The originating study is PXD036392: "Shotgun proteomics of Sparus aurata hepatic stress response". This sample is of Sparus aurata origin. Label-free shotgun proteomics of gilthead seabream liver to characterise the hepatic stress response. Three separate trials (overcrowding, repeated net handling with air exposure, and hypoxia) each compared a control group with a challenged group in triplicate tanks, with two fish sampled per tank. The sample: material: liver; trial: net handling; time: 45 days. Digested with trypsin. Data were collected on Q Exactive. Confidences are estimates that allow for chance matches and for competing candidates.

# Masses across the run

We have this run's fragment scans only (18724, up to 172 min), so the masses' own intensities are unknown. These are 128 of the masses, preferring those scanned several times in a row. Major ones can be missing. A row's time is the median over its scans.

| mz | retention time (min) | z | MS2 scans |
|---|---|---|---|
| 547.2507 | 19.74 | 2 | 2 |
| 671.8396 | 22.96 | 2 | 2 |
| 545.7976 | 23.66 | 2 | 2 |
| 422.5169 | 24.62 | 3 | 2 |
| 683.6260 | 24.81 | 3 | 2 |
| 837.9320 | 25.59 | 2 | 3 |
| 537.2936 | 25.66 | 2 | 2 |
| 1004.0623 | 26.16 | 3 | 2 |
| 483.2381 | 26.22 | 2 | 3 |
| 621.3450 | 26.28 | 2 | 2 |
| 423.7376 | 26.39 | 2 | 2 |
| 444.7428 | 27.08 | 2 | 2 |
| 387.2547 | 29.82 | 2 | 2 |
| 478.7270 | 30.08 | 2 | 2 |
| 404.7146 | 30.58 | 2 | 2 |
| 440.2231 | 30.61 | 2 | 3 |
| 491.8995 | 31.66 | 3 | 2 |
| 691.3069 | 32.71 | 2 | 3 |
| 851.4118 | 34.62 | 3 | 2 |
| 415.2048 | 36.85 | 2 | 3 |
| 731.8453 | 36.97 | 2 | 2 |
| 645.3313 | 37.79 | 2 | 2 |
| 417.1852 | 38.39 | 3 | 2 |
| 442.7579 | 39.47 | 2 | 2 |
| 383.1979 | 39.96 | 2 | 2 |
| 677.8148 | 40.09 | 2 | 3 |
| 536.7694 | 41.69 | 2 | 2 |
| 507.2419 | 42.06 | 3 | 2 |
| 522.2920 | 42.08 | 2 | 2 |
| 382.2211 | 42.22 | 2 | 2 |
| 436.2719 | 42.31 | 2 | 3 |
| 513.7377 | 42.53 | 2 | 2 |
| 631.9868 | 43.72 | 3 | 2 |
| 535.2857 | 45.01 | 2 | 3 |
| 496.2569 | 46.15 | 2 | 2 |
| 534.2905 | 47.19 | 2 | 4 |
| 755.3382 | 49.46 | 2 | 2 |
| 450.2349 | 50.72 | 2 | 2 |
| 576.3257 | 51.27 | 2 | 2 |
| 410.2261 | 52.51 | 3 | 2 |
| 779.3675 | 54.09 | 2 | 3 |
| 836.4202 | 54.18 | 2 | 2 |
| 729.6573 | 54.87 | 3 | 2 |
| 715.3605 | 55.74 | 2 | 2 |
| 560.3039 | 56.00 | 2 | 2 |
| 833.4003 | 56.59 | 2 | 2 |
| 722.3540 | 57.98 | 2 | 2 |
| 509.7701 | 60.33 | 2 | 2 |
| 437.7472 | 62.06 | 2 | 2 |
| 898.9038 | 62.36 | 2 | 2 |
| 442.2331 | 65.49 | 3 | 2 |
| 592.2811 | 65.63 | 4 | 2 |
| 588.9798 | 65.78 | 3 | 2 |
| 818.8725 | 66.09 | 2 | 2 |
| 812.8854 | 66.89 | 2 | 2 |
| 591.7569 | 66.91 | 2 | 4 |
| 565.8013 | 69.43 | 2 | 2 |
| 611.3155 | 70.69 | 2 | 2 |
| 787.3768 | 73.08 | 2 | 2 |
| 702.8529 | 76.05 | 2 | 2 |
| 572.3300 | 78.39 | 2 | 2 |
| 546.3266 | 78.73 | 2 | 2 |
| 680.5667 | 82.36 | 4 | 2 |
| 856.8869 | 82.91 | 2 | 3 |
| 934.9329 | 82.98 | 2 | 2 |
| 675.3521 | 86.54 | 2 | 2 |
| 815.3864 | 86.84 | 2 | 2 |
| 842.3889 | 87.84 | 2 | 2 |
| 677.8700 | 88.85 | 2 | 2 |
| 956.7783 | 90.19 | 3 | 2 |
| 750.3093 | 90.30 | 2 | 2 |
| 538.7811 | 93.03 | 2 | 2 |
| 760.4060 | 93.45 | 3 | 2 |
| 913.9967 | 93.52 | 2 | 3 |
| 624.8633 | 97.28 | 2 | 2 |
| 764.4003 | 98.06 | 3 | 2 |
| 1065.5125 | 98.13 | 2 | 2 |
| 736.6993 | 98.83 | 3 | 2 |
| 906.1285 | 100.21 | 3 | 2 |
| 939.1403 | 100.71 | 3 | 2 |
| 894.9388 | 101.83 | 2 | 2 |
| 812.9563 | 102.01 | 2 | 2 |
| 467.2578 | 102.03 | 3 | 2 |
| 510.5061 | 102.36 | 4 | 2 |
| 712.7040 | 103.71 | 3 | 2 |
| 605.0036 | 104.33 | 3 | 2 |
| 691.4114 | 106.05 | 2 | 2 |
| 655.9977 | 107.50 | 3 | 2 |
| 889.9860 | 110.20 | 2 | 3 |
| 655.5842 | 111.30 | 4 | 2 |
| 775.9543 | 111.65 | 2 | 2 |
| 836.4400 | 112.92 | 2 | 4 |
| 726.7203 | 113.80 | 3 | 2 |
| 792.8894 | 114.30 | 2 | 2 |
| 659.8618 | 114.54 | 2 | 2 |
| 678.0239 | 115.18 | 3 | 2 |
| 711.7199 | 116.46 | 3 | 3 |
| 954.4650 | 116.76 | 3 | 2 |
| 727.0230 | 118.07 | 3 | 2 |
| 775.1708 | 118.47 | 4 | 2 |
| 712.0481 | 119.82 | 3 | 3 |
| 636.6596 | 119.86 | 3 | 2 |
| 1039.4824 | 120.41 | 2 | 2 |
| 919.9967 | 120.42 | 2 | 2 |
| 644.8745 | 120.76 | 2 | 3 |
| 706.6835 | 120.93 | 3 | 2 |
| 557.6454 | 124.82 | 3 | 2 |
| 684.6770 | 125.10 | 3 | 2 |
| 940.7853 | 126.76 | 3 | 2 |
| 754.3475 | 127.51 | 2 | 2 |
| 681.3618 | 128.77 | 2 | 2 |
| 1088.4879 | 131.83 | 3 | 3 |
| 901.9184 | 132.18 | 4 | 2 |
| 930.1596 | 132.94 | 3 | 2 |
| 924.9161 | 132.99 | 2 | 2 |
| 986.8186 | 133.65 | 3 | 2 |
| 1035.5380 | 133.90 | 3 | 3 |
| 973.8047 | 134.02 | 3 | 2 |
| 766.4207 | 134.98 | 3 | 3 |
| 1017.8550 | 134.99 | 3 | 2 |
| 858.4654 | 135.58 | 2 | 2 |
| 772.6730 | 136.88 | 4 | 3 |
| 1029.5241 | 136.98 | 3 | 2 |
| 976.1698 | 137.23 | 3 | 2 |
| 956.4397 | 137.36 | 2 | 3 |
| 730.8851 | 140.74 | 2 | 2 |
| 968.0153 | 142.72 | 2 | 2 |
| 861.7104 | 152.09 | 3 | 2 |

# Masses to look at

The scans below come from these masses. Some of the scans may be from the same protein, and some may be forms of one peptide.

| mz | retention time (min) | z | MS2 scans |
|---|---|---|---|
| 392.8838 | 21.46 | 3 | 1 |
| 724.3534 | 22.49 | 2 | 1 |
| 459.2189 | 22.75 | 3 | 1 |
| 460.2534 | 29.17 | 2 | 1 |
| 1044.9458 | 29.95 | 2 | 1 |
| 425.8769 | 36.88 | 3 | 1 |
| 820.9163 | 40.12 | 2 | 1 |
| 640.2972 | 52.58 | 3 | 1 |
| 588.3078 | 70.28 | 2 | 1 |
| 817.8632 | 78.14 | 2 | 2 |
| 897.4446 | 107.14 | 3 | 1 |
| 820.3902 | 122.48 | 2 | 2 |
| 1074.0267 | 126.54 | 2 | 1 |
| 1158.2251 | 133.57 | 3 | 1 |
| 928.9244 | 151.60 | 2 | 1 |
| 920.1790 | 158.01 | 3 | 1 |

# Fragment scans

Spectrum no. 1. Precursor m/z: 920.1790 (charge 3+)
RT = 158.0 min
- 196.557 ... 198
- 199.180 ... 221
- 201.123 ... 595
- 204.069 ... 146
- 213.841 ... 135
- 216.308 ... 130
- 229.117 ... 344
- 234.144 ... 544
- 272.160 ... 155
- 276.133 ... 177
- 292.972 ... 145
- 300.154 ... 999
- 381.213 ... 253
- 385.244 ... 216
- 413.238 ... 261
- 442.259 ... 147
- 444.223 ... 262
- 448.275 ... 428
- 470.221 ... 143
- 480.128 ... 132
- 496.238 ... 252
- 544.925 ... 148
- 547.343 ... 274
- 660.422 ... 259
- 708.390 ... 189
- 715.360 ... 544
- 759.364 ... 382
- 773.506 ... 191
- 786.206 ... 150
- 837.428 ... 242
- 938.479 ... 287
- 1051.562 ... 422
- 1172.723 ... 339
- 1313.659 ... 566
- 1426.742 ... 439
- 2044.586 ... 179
Assigned peaks: 201.123: a2; 229.117: b2; 234.144: y2; 272.160: a3; 276.133: FQ internal; 300.154: b3; 444.223: PAFQ internal; 448.275: y4; 470.221: b5-H2O; 547.343: y5; 660.422: y6; 715.360: b7; 773.506: y7; 1172.723: y11
Top hit: DIATSNLPAFQLSDIATNLLIVTLSK
Estimated probability: 90%
Runners-up: -
Protein: Leucine rich pentatricopeptide repeat containing (LRPPRC, A0A671YBL8)

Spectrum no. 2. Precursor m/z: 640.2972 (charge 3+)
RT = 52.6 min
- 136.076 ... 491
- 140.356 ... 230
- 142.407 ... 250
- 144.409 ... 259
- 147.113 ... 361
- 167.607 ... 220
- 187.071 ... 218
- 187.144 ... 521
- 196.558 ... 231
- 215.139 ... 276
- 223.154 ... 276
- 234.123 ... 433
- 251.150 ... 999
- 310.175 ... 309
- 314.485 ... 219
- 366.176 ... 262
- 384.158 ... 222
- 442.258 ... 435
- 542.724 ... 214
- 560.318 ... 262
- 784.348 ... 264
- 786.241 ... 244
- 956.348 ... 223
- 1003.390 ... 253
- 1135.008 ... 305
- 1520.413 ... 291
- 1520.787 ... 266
Assigned peaks: 136.076: Y immonium; 147.113: y1; 223.154: a2; 251.150: b2; 310.175: y2; 366.176: LDH internal; 560.318: y4; 1003.390: b8
Top hit: LHYQDC[+57.0215]GEQLDHIYK
Estimated probability: 90%
Runners-up: -
Protein: Zgc:162396 (zgc:162396, A0A671VYS5)

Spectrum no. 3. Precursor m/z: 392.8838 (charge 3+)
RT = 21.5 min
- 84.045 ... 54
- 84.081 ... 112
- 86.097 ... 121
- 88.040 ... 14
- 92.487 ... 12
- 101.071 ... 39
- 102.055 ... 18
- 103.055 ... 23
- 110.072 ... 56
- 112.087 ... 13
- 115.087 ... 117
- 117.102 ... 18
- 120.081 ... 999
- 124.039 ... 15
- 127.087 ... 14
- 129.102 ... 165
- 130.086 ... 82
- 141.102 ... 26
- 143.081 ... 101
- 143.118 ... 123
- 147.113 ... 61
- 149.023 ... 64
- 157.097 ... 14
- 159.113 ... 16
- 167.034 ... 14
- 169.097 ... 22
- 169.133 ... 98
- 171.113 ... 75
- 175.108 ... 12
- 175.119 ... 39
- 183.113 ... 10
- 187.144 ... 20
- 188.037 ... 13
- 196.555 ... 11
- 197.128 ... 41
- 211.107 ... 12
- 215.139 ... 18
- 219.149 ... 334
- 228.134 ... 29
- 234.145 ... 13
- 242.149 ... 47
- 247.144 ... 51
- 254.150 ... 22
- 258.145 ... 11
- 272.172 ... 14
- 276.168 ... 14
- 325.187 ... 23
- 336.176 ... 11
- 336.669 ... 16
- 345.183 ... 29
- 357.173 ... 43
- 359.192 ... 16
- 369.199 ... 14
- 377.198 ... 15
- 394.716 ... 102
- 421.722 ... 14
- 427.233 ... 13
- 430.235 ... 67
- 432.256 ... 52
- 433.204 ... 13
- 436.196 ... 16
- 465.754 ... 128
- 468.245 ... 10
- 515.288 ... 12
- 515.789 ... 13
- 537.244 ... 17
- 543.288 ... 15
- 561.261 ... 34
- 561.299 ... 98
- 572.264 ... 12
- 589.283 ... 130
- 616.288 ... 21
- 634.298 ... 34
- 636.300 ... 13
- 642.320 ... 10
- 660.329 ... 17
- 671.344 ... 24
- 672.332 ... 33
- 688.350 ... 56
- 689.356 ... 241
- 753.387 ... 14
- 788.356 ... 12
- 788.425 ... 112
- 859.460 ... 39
Assigned peaks: 84.045: E-H2O immonium; 84.081: K-NH3 immonium; 101.071: Q immonium; 102.055: E immonium; 112.087: R-NH3 immonium; 115.087: AA-CO internal; 120.081: F immonium; 129.102: y1-H2O; 130.086: y1-NH3; 143.081: AA internal; 143.118: VA-CO internal; 147.113: y1; 171.113: VA internal; 219.149: a2; 228.134: VQ internal; 242.149: VAA internal; 247.144: b2; 258.145: y2-H2O; 336.176: y5-H2O²⁺; 336.669: y5-NH3²⁺; 345.183: y5²⁺; 394.716: y6²⁺; 421.722: y7-NH3²⁺; 430.235: y7²⁺; 432.256: y3; 465.754: y8²⁺; 515.288: y9²⁺; 515.789: y9²⁺ isotope; 543.288: y4-H2O; 561.299: y4; 671.344: y5-H2O; 672.332: y5-NH3; 689.356: y5; 788.425: y6; 859.460: y7
Top hit: FVAAVQEREK
Estimated probability: 99%
Runners-up: -
Protein: Glutathione S-transferase kappa (gstk1, A0A671WAQ9)

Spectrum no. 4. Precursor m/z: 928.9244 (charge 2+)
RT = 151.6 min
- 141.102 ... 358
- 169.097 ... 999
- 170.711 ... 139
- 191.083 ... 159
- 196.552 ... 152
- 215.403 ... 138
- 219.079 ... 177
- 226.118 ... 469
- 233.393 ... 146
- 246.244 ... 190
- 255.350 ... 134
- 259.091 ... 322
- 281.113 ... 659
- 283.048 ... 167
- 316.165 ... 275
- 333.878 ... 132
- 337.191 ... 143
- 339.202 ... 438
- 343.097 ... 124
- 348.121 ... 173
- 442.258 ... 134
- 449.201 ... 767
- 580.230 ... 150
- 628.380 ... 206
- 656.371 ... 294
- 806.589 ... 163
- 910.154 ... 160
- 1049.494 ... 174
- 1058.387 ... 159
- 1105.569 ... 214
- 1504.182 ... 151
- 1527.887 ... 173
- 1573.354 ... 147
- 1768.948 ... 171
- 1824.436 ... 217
Assigned peaks: 191.083: a2; 219.079: b2; 281.113: y2; 316.165: PAF internal; 339.202: PQL internal; 348.121: b3; 449.201: y4
Top hit: SMEEFEPQLFGLPAFD
Estimated probability: 90%
Runners-up: -
Protein: Pseudouridine-5'-phosphatase (PUDP, A0A671YEZ5)

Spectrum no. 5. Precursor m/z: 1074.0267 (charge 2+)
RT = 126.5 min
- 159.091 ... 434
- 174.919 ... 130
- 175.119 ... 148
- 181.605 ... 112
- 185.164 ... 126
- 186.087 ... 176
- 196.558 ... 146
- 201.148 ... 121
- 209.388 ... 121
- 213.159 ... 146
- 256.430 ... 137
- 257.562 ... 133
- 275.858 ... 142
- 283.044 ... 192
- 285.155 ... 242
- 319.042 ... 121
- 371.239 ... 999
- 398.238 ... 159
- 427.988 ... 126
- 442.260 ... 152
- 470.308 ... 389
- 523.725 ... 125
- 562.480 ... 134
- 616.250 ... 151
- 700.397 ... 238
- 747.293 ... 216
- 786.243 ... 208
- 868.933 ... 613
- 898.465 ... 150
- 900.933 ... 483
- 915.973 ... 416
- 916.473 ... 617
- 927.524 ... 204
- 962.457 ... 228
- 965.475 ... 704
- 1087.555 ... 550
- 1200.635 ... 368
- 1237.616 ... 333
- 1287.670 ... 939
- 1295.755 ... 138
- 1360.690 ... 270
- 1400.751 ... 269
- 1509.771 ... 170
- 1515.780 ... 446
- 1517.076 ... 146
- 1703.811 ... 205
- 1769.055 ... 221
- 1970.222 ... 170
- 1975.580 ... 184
Assigned peaks: 175.119: y1; 371.239: y3; 470.308: y4; 700.397: y6; 747.293: b7; 927.524: y8; 1087.555: y9; 1200.635: y10; 1287.670: y11; 1400.751: y12; 1515.780: y13
Top hit: ISGNEMDLSLC[+57.0215]NLTEVPVR
Estimated probability: 99%
Runners-up: -
Protein: Leucine-rich repeat-containing protein 59 (lrrc59, A0A671X8Q0)

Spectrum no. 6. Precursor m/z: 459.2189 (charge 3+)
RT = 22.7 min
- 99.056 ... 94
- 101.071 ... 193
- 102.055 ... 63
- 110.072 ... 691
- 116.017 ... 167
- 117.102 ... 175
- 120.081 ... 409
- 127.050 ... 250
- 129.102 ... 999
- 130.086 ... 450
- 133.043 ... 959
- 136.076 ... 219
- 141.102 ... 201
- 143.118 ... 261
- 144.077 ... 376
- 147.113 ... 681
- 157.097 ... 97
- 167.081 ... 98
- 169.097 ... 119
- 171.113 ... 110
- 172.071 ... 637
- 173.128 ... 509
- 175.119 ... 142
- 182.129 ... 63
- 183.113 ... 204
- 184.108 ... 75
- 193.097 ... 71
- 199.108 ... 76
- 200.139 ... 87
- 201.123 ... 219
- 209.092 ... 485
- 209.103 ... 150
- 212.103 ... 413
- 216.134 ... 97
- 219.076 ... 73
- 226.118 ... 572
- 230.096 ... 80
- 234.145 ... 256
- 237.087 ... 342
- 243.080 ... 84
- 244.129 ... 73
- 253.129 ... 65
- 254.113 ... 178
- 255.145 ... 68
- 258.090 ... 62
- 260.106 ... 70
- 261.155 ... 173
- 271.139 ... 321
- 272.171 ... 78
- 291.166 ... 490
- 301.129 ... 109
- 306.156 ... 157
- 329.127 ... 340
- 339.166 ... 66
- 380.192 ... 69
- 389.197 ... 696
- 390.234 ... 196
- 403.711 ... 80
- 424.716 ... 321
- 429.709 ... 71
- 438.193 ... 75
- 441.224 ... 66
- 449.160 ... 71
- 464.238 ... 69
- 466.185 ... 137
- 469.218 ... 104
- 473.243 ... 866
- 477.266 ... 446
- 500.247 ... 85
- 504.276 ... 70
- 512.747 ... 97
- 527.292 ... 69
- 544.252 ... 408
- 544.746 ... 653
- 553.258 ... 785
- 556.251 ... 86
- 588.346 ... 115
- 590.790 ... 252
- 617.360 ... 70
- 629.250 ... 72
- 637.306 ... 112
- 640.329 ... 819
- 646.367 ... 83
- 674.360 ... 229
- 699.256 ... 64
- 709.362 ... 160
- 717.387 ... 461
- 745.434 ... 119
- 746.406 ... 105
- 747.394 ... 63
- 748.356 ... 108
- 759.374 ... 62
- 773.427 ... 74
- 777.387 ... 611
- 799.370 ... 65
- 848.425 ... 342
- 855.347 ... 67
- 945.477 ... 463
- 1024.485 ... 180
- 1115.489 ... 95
Assigned peaks: 110.072: H immonium; 129.102: y1-H2O; 130.086: y1-NH3; 133.043: C(cam) immonium; 136.076: Y immonium; 141.102: PA-CO internal; 144.077: a2; 147.113: y1; 157.097: GV internal; 169.097: PA internal; 172.071: b2; 209.103: AH internal; 216.134: y2-H2O; 226.118: SVG-H2O internal; 230.096: C[+57.0215]P-CO internal; 234.145: y2; 244.129: SVG internal; 253.129: b3-H2O; 254.113: b3-NH3; 258.090: C[+57.0215]P internal; 260.106: VC[+57.0215] internal; 271.139: b3; 291.166: y3; 301.129: HY internal; 306.156: PAH internal; 329.127: C[+57.0215]PA internal; 380.192: y7-H2O²⁺; 389.197: y7²⁺; 390.234: y4; 424.716: y8²⁺; 464.238: y9-H2O²⁺; 466.185: C[+57.0215]PAH internal; 469.218: PAHY internal; 473.243: y9²⁺; 477.266: y5; 544.252: y10-H2O²⁺; 544.746: y10-NH3²⁺; 553.258: y10²⁺; 556.251: PAHYS internal; 640.329: y6; 759.374: y7-H2O; 777.387: y7; 848.425: y8; 945.477: y9
Top hit: NGVC[+57.0215]PAHYSVGSK
Estimated probability: 99%
Runners-up: -
Protein: Small ribosomal subunit protein eS19 (rps19, A0A671WK83)

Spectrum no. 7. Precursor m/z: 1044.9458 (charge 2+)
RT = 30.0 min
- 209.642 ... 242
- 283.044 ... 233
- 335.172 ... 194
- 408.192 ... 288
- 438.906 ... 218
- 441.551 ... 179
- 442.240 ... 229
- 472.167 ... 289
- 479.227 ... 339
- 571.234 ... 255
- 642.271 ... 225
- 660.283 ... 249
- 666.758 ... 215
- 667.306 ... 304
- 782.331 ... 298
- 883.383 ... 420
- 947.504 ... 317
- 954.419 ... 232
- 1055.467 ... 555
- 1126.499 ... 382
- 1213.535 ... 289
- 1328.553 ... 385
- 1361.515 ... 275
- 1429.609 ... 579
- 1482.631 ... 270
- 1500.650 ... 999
Assigned peaks: 408.192: y3; 472.167: b5-H2O; 479.227: y4; 571.234: b6-H2O; 642.271: b7-H2O; 660.283: b7; 667.306: y6; 782.331: y7; 883.383: y8; 954.419: y9; 1055.467: y10; 1126.499: y11; 1213.535: y12; 1328.553: y13; 1429.609: y14; 1482.631: y15-H2O; 1500.650: y15
Top hit: TDEGSVATDSATATDSTAC[+57.0215]TK
Estimated probability: 99%
Runners-up: -
Protein: Caspase-6 (CASP6, A0A671WS89)

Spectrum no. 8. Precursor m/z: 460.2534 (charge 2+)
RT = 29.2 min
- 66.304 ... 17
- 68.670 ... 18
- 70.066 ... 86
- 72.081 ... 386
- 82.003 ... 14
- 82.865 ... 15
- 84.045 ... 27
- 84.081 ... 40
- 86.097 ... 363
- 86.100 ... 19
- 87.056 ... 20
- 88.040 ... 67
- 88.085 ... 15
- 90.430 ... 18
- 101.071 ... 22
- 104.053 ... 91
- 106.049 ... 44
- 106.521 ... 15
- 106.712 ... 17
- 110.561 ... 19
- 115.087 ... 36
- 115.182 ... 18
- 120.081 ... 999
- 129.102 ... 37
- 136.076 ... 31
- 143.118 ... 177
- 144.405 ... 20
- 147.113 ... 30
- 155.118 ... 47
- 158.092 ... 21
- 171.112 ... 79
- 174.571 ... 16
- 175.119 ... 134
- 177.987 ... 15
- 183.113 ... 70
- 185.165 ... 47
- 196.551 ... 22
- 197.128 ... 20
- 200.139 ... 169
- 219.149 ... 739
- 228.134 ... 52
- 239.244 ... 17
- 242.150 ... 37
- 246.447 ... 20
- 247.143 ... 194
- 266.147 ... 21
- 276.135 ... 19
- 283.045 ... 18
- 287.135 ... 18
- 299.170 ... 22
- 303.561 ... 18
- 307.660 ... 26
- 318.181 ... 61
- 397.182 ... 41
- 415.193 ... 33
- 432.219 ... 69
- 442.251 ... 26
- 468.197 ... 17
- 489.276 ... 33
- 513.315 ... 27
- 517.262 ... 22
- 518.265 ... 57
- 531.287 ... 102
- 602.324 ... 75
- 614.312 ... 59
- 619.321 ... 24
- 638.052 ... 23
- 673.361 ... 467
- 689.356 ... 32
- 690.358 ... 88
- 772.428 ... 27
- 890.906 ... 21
Compared with scan 3, the neutral mass is about 257.14 Da lighter. The peaks in common include scan 3's b2. Moved by the same mass, divided by the ion's charge: scan 3's y3 to 175.119 (y1 here), y5 to 432.219 (y3 here), y6 to 531.287 (y4 here), y6²⁺ to 266.147 (y4²⁺ here), y7 to 602.324 (y5 here).
Assigned peaks: 72.081: V immonium; 84.045: E-H2O immonium; 101.071: Q immonium; 120.081: F immonium; 143.118: VA-CO internal; 158.092: y1-NH3; 171.112: VA internal; 175.119: y1; 200.139: VQ-CO internal; 219.149: a2; 228.134: VQ internal; 242.150: VAA internal; 247.143: b2; 266.147: y4²⁺; 287.135: y2-NH3; 299.170: AVQ internal; 318.181: b3; 415.193: y3-NH3; 432.219: y3; 531.287: y4; 602.324: y5; 673.361: y6; 772.428: y7
Top hit: FVAAVQER
Estimated probability: 99%
Runners-up: -
Protein: Glutathione S-transferase kappa (gstk1, A0A671WAQ9)

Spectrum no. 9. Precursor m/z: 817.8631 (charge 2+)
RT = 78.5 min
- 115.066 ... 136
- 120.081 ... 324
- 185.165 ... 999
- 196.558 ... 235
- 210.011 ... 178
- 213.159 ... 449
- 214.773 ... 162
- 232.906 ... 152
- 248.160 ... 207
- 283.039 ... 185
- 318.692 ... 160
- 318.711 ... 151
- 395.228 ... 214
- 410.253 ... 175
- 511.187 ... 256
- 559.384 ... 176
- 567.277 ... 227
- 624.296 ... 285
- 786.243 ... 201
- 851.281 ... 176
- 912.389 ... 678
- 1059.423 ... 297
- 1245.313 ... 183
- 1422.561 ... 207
Assigned peaks: 120.081: F immonium; 185.165: a2; 213.159: b2; 248.160: y2; 395.228: y3; 511.187: TDFM[+15.9949] internal; 567.277: y5; 624.296: y6; 912.389: y8; 1059.423: y9; 1422.561: y12
Top hit: VITDFM[+15.9949]C[+57.0215]QGGDFTK
Estimated probability: 99%
Runners-up: -
Protein: Peptidyl-prolyl cis-trans isomerase (LOC115592636, A0A671YKH6)

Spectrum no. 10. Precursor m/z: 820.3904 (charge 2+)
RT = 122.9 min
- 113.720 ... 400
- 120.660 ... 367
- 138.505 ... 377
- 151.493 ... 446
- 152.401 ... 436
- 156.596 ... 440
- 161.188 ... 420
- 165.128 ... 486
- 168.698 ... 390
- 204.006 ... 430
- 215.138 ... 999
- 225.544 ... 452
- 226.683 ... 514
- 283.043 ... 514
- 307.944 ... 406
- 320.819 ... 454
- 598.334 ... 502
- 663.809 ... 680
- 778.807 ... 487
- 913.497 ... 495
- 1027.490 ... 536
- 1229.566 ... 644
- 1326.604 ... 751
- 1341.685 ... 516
Assigned peaks: 215.138: a2; 598.334: y4; 663.809: y10²⁺; 1027.490: y7; 1229.566: y9; 1326.604: y10
Top hit: ELAPSDENWFYIR
Estimated probability: 90%
Runners-up: -
Protein: Small ribosomal subunit protein eS19 (rps19, A0A671WK83)

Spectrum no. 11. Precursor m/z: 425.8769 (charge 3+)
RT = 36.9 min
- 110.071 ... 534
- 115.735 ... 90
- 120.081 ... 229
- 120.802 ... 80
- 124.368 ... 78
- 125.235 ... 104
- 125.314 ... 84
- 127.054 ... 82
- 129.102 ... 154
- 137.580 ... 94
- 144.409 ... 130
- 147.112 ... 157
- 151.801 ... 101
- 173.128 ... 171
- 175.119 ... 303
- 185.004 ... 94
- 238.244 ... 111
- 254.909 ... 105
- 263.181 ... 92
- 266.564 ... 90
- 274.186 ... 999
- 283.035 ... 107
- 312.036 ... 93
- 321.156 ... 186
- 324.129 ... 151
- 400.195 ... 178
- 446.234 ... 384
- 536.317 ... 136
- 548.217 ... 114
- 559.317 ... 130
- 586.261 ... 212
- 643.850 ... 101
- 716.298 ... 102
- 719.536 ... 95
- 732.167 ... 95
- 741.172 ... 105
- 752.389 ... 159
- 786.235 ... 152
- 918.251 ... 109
Assigned peaks: 110.071: H immonium; 175.119: y1; 274.186: y2; 324.129: HGE internal; 400.195: b3; 446.234: y4; 559.317: y5; 586.261: b5
Top hit: VYHGEMIGDVR
Estimated probability: 99%
Runners-up: -
Protein: a variant or close relative of Complement C3-like (LOC115582874, A0A671YQN5)

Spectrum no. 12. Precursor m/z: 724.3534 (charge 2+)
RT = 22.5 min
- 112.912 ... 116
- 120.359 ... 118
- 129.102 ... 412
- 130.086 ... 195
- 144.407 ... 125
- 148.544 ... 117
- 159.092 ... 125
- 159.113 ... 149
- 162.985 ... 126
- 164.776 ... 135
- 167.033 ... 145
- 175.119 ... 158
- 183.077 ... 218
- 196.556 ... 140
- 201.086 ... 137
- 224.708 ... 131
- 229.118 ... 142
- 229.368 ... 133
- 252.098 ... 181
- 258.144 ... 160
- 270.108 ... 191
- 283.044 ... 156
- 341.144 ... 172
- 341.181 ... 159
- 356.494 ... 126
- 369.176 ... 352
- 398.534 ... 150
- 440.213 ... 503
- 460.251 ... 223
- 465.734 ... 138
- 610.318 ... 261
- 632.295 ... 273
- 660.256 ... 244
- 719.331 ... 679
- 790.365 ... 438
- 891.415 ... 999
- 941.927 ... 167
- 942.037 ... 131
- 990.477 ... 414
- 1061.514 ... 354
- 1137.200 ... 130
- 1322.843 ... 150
Assigned peaks: 129.102: y1-H2O; 130.086: y1-NH3; 183.077: b2-H2O; 201.086: b2; 258.144: ASV internal; 270.108: b3-H2O; 369.176: b4-H2O; 440.213: b5-H2O; 460.251: y4; 632.295: y6; 719.331: y7; 790.365: y8; 891.415: y9; 990.477: y10; 1061.514: y11
Top hit: EASVAVTASGDNQAK
Estimated probability: 99%
Runners-up: -
Protein: Angio-associated migratory cell protein (AAMP, A0A671X377)

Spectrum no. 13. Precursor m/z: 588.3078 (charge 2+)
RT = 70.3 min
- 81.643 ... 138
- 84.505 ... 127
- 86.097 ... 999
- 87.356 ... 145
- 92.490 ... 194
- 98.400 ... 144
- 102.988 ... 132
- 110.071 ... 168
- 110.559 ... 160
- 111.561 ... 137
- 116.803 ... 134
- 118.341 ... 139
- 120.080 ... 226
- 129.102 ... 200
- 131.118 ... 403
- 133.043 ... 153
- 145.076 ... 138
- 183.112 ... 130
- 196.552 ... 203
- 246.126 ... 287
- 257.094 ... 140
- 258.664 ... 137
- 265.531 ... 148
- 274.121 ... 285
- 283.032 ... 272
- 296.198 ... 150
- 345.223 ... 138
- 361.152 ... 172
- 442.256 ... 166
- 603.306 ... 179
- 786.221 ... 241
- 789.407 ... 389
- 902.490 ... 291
Assigned peaks: 86.097: L/I immonium; 133.043: C(cam) immonium; 246.126: a2; 274.121: b2; 345.223: y3; 361.152: C[+57.0215]LS internal; 603.306: y5; 789.407: y7; 902.490: y8
Top hit: IC[+57.0215]LSVEEAVR
Estimated probability: 90%
Runners-up: -
Protein: Ketimine reductase mu-crystallin (CRYM, A0A671WTW6)

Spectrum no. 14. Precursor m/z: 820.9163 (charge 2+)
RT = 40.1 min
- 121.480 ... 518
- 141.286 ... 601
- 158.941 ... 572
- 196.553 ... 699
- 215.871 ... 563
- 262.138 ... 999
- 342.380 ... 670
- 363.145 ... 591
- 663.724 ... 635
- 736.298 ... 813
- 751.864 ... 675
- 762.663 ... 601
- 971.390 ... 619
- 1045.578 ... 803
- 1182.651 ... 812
Assigned peaks: 262.138: y2; 1045.578: y9; 1182.651: y10
Top hit: NQSEHTQVQTLLDK
Estimated probability: 60%
Runners-up: other (prob. 40%)
Protein: long-chain-fatty-acid--CoA ligase (SLC27A6, A0A671W167), if the peptide is right

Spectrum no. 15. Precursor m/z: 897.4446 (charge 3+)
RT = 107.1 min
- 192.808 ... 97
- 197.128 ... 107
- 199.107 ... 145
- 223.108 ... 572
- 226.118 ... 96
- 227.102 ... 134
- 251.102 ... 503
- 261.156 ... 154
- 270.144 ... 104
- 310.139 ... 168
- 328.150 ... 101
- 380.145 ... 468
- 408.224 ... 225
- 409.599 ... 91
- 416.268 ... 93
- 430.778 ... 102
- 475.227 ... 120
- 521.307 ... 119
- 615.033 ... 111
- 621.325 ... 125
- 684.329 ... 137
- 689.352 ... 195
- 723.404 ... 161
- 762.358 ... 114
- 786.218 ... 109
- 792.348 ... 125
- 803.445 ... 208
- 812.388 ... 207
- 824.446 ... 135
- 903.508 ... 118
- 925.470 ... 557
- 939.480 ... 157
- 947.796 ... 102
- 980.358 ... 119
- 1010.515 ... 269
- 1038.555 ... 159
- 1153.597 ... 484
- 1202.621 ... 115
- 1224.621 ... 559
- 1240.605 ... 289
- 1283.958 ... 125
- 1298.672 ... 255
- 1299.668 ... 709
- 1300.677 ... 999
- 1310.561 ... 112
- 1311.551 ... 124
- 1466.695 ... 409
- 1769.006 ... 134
Assigned peaks: 261.156: y2; 310.139: PET-H2O internal; 328.150: PET internal; 408.224: y3; 521.307: y4; 684.329: b6; 723.404: y6; 812.388: b8; 824.446: y7; 925.470: b9; 939.480: y8; 1010.515: y9; 1038.555: b10; 1153.597: b11; 1224.621: b12; 1240.605: y11; 1466.695: y13
Top hit: SEDRPVGALIDAPETEADTTTLFNK
Estimated probability: 99%
Runners-up: -
Protein: SERPINE1 mRNA binding protein 1b (serbp1b, A0A671UR89)

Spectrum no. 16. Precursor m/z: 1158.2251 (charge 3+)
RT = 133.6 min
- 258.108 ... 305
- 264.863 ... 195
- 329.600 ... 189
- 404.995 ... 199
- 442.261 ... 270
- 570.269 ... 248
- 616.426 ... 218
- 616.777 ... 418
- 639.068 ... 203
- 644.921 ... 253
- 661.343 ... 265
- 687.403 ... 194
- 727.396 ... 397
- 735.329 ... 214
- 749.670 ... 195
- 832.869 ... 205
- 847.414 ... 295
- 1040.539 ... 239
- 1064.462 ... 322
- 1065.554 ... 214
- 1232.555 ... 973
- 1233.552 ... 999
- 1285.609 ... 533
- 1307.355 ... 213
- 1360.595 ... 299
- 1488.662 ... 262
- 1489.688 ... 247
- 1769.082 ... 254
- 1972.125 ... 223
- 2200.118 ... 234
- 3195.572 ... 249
Assigned peaks: 258.108: b2; 616.777: y11²⁺; 661.343: y5; 727.396: b7; 847.414: y7; 1064.462: y9; 1232.555: y11; 1233.552: y11 isotope; 1360.595: y12; 1488.662: y13
Top hit: EQVSALVENAVGGQSMGTLIQQPAGC[+57.0215]GEQNMIR
Estimated probability: 90%
Runners-up: -
Protein: a variant or close relative of Complement C3-like (LOC115582874, A0A671YQN5)

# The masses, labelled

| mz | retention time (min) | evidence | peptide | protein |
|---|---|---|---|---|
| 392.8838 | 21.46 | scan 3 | FVAAVQEREK | gstk1 |
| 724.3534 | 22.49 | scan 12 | EASVAVTASGDNQAK | AAMP |
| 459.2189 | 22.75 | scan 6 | NGVC[+57.0215]PAHYSVGSK | rps19 |
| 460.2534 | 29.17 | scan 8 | FVAAVQER | gstk1 |
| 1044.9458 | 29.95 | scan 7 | TDEGSVATDSATATDSTAC[+57.0215]TK | CASP6 |
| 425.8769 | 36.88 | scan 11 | VYHGEMIGDVR | a variant or close relative of Complement C3-like (A0A671YQN5) |
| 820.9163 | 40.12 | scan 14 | NQSEHTQVQTLLDK (uncertain) | SLC27A6, if the peptide is right |
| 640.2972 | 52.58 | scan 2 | LHYQDC[+57.0215]GEQLDHIYK | Zgc:162396 (A0A671VYS5) |
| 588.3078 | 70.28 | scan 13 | IC[+57.0215]LSVEEAVR | CRYM |
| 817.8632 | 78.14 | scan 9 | VITDFM[+15.9949]C[+57.0215]QGGDFTK | Peptidyl-prolyl cis-trans isomerase (A0A671YKH6) |
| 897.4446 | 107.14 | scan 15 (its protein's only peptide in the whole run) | SEDRPVGALIDAPETEADTTTLFNK | serbp1b (rests on one peptide) |
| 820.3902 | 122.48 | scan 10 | ELAPSDENWFYIR | rps19 |
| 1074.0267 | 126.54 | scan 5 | ISGNEMDLSLC[+57.0215]NLTEVPVR | lrrc59 |
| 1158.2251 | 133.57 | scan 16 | EQVSALVENAVGGQSMGTLIQQPAGC[+57.0215]GEQNMIR | a variant or close relative of Complement C3-like (A0A671YQN5) |
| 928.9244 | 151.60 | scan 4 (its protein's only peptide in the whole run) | SMEEFEPQLFGLPAFD | PUDP (rests on one peptide) |
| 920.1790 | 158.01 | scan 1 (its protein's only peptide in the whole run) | DIATSNLPAFQLSDIATNLLIVTLSK | LRPPRC (rests on one peptide) |

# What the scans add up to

- Scans 3 and 8: 2 peptides of Glutathione S-transferase kappa (gstk1, A0A671WAQ9). These scans cover residues 101-110 of its 227 residues.
- Scans 6 and 10: 2 peptides of Small ribosomal subunit protein eS19 (rps19, A0A671WK83). These scans cover residues 44-56 and 85-97 of its 148 residues.
- Scans 11 and 16: 2 peptides of Complement C3-like (LOC115582874, A0A671YQN5) or of its close relatives.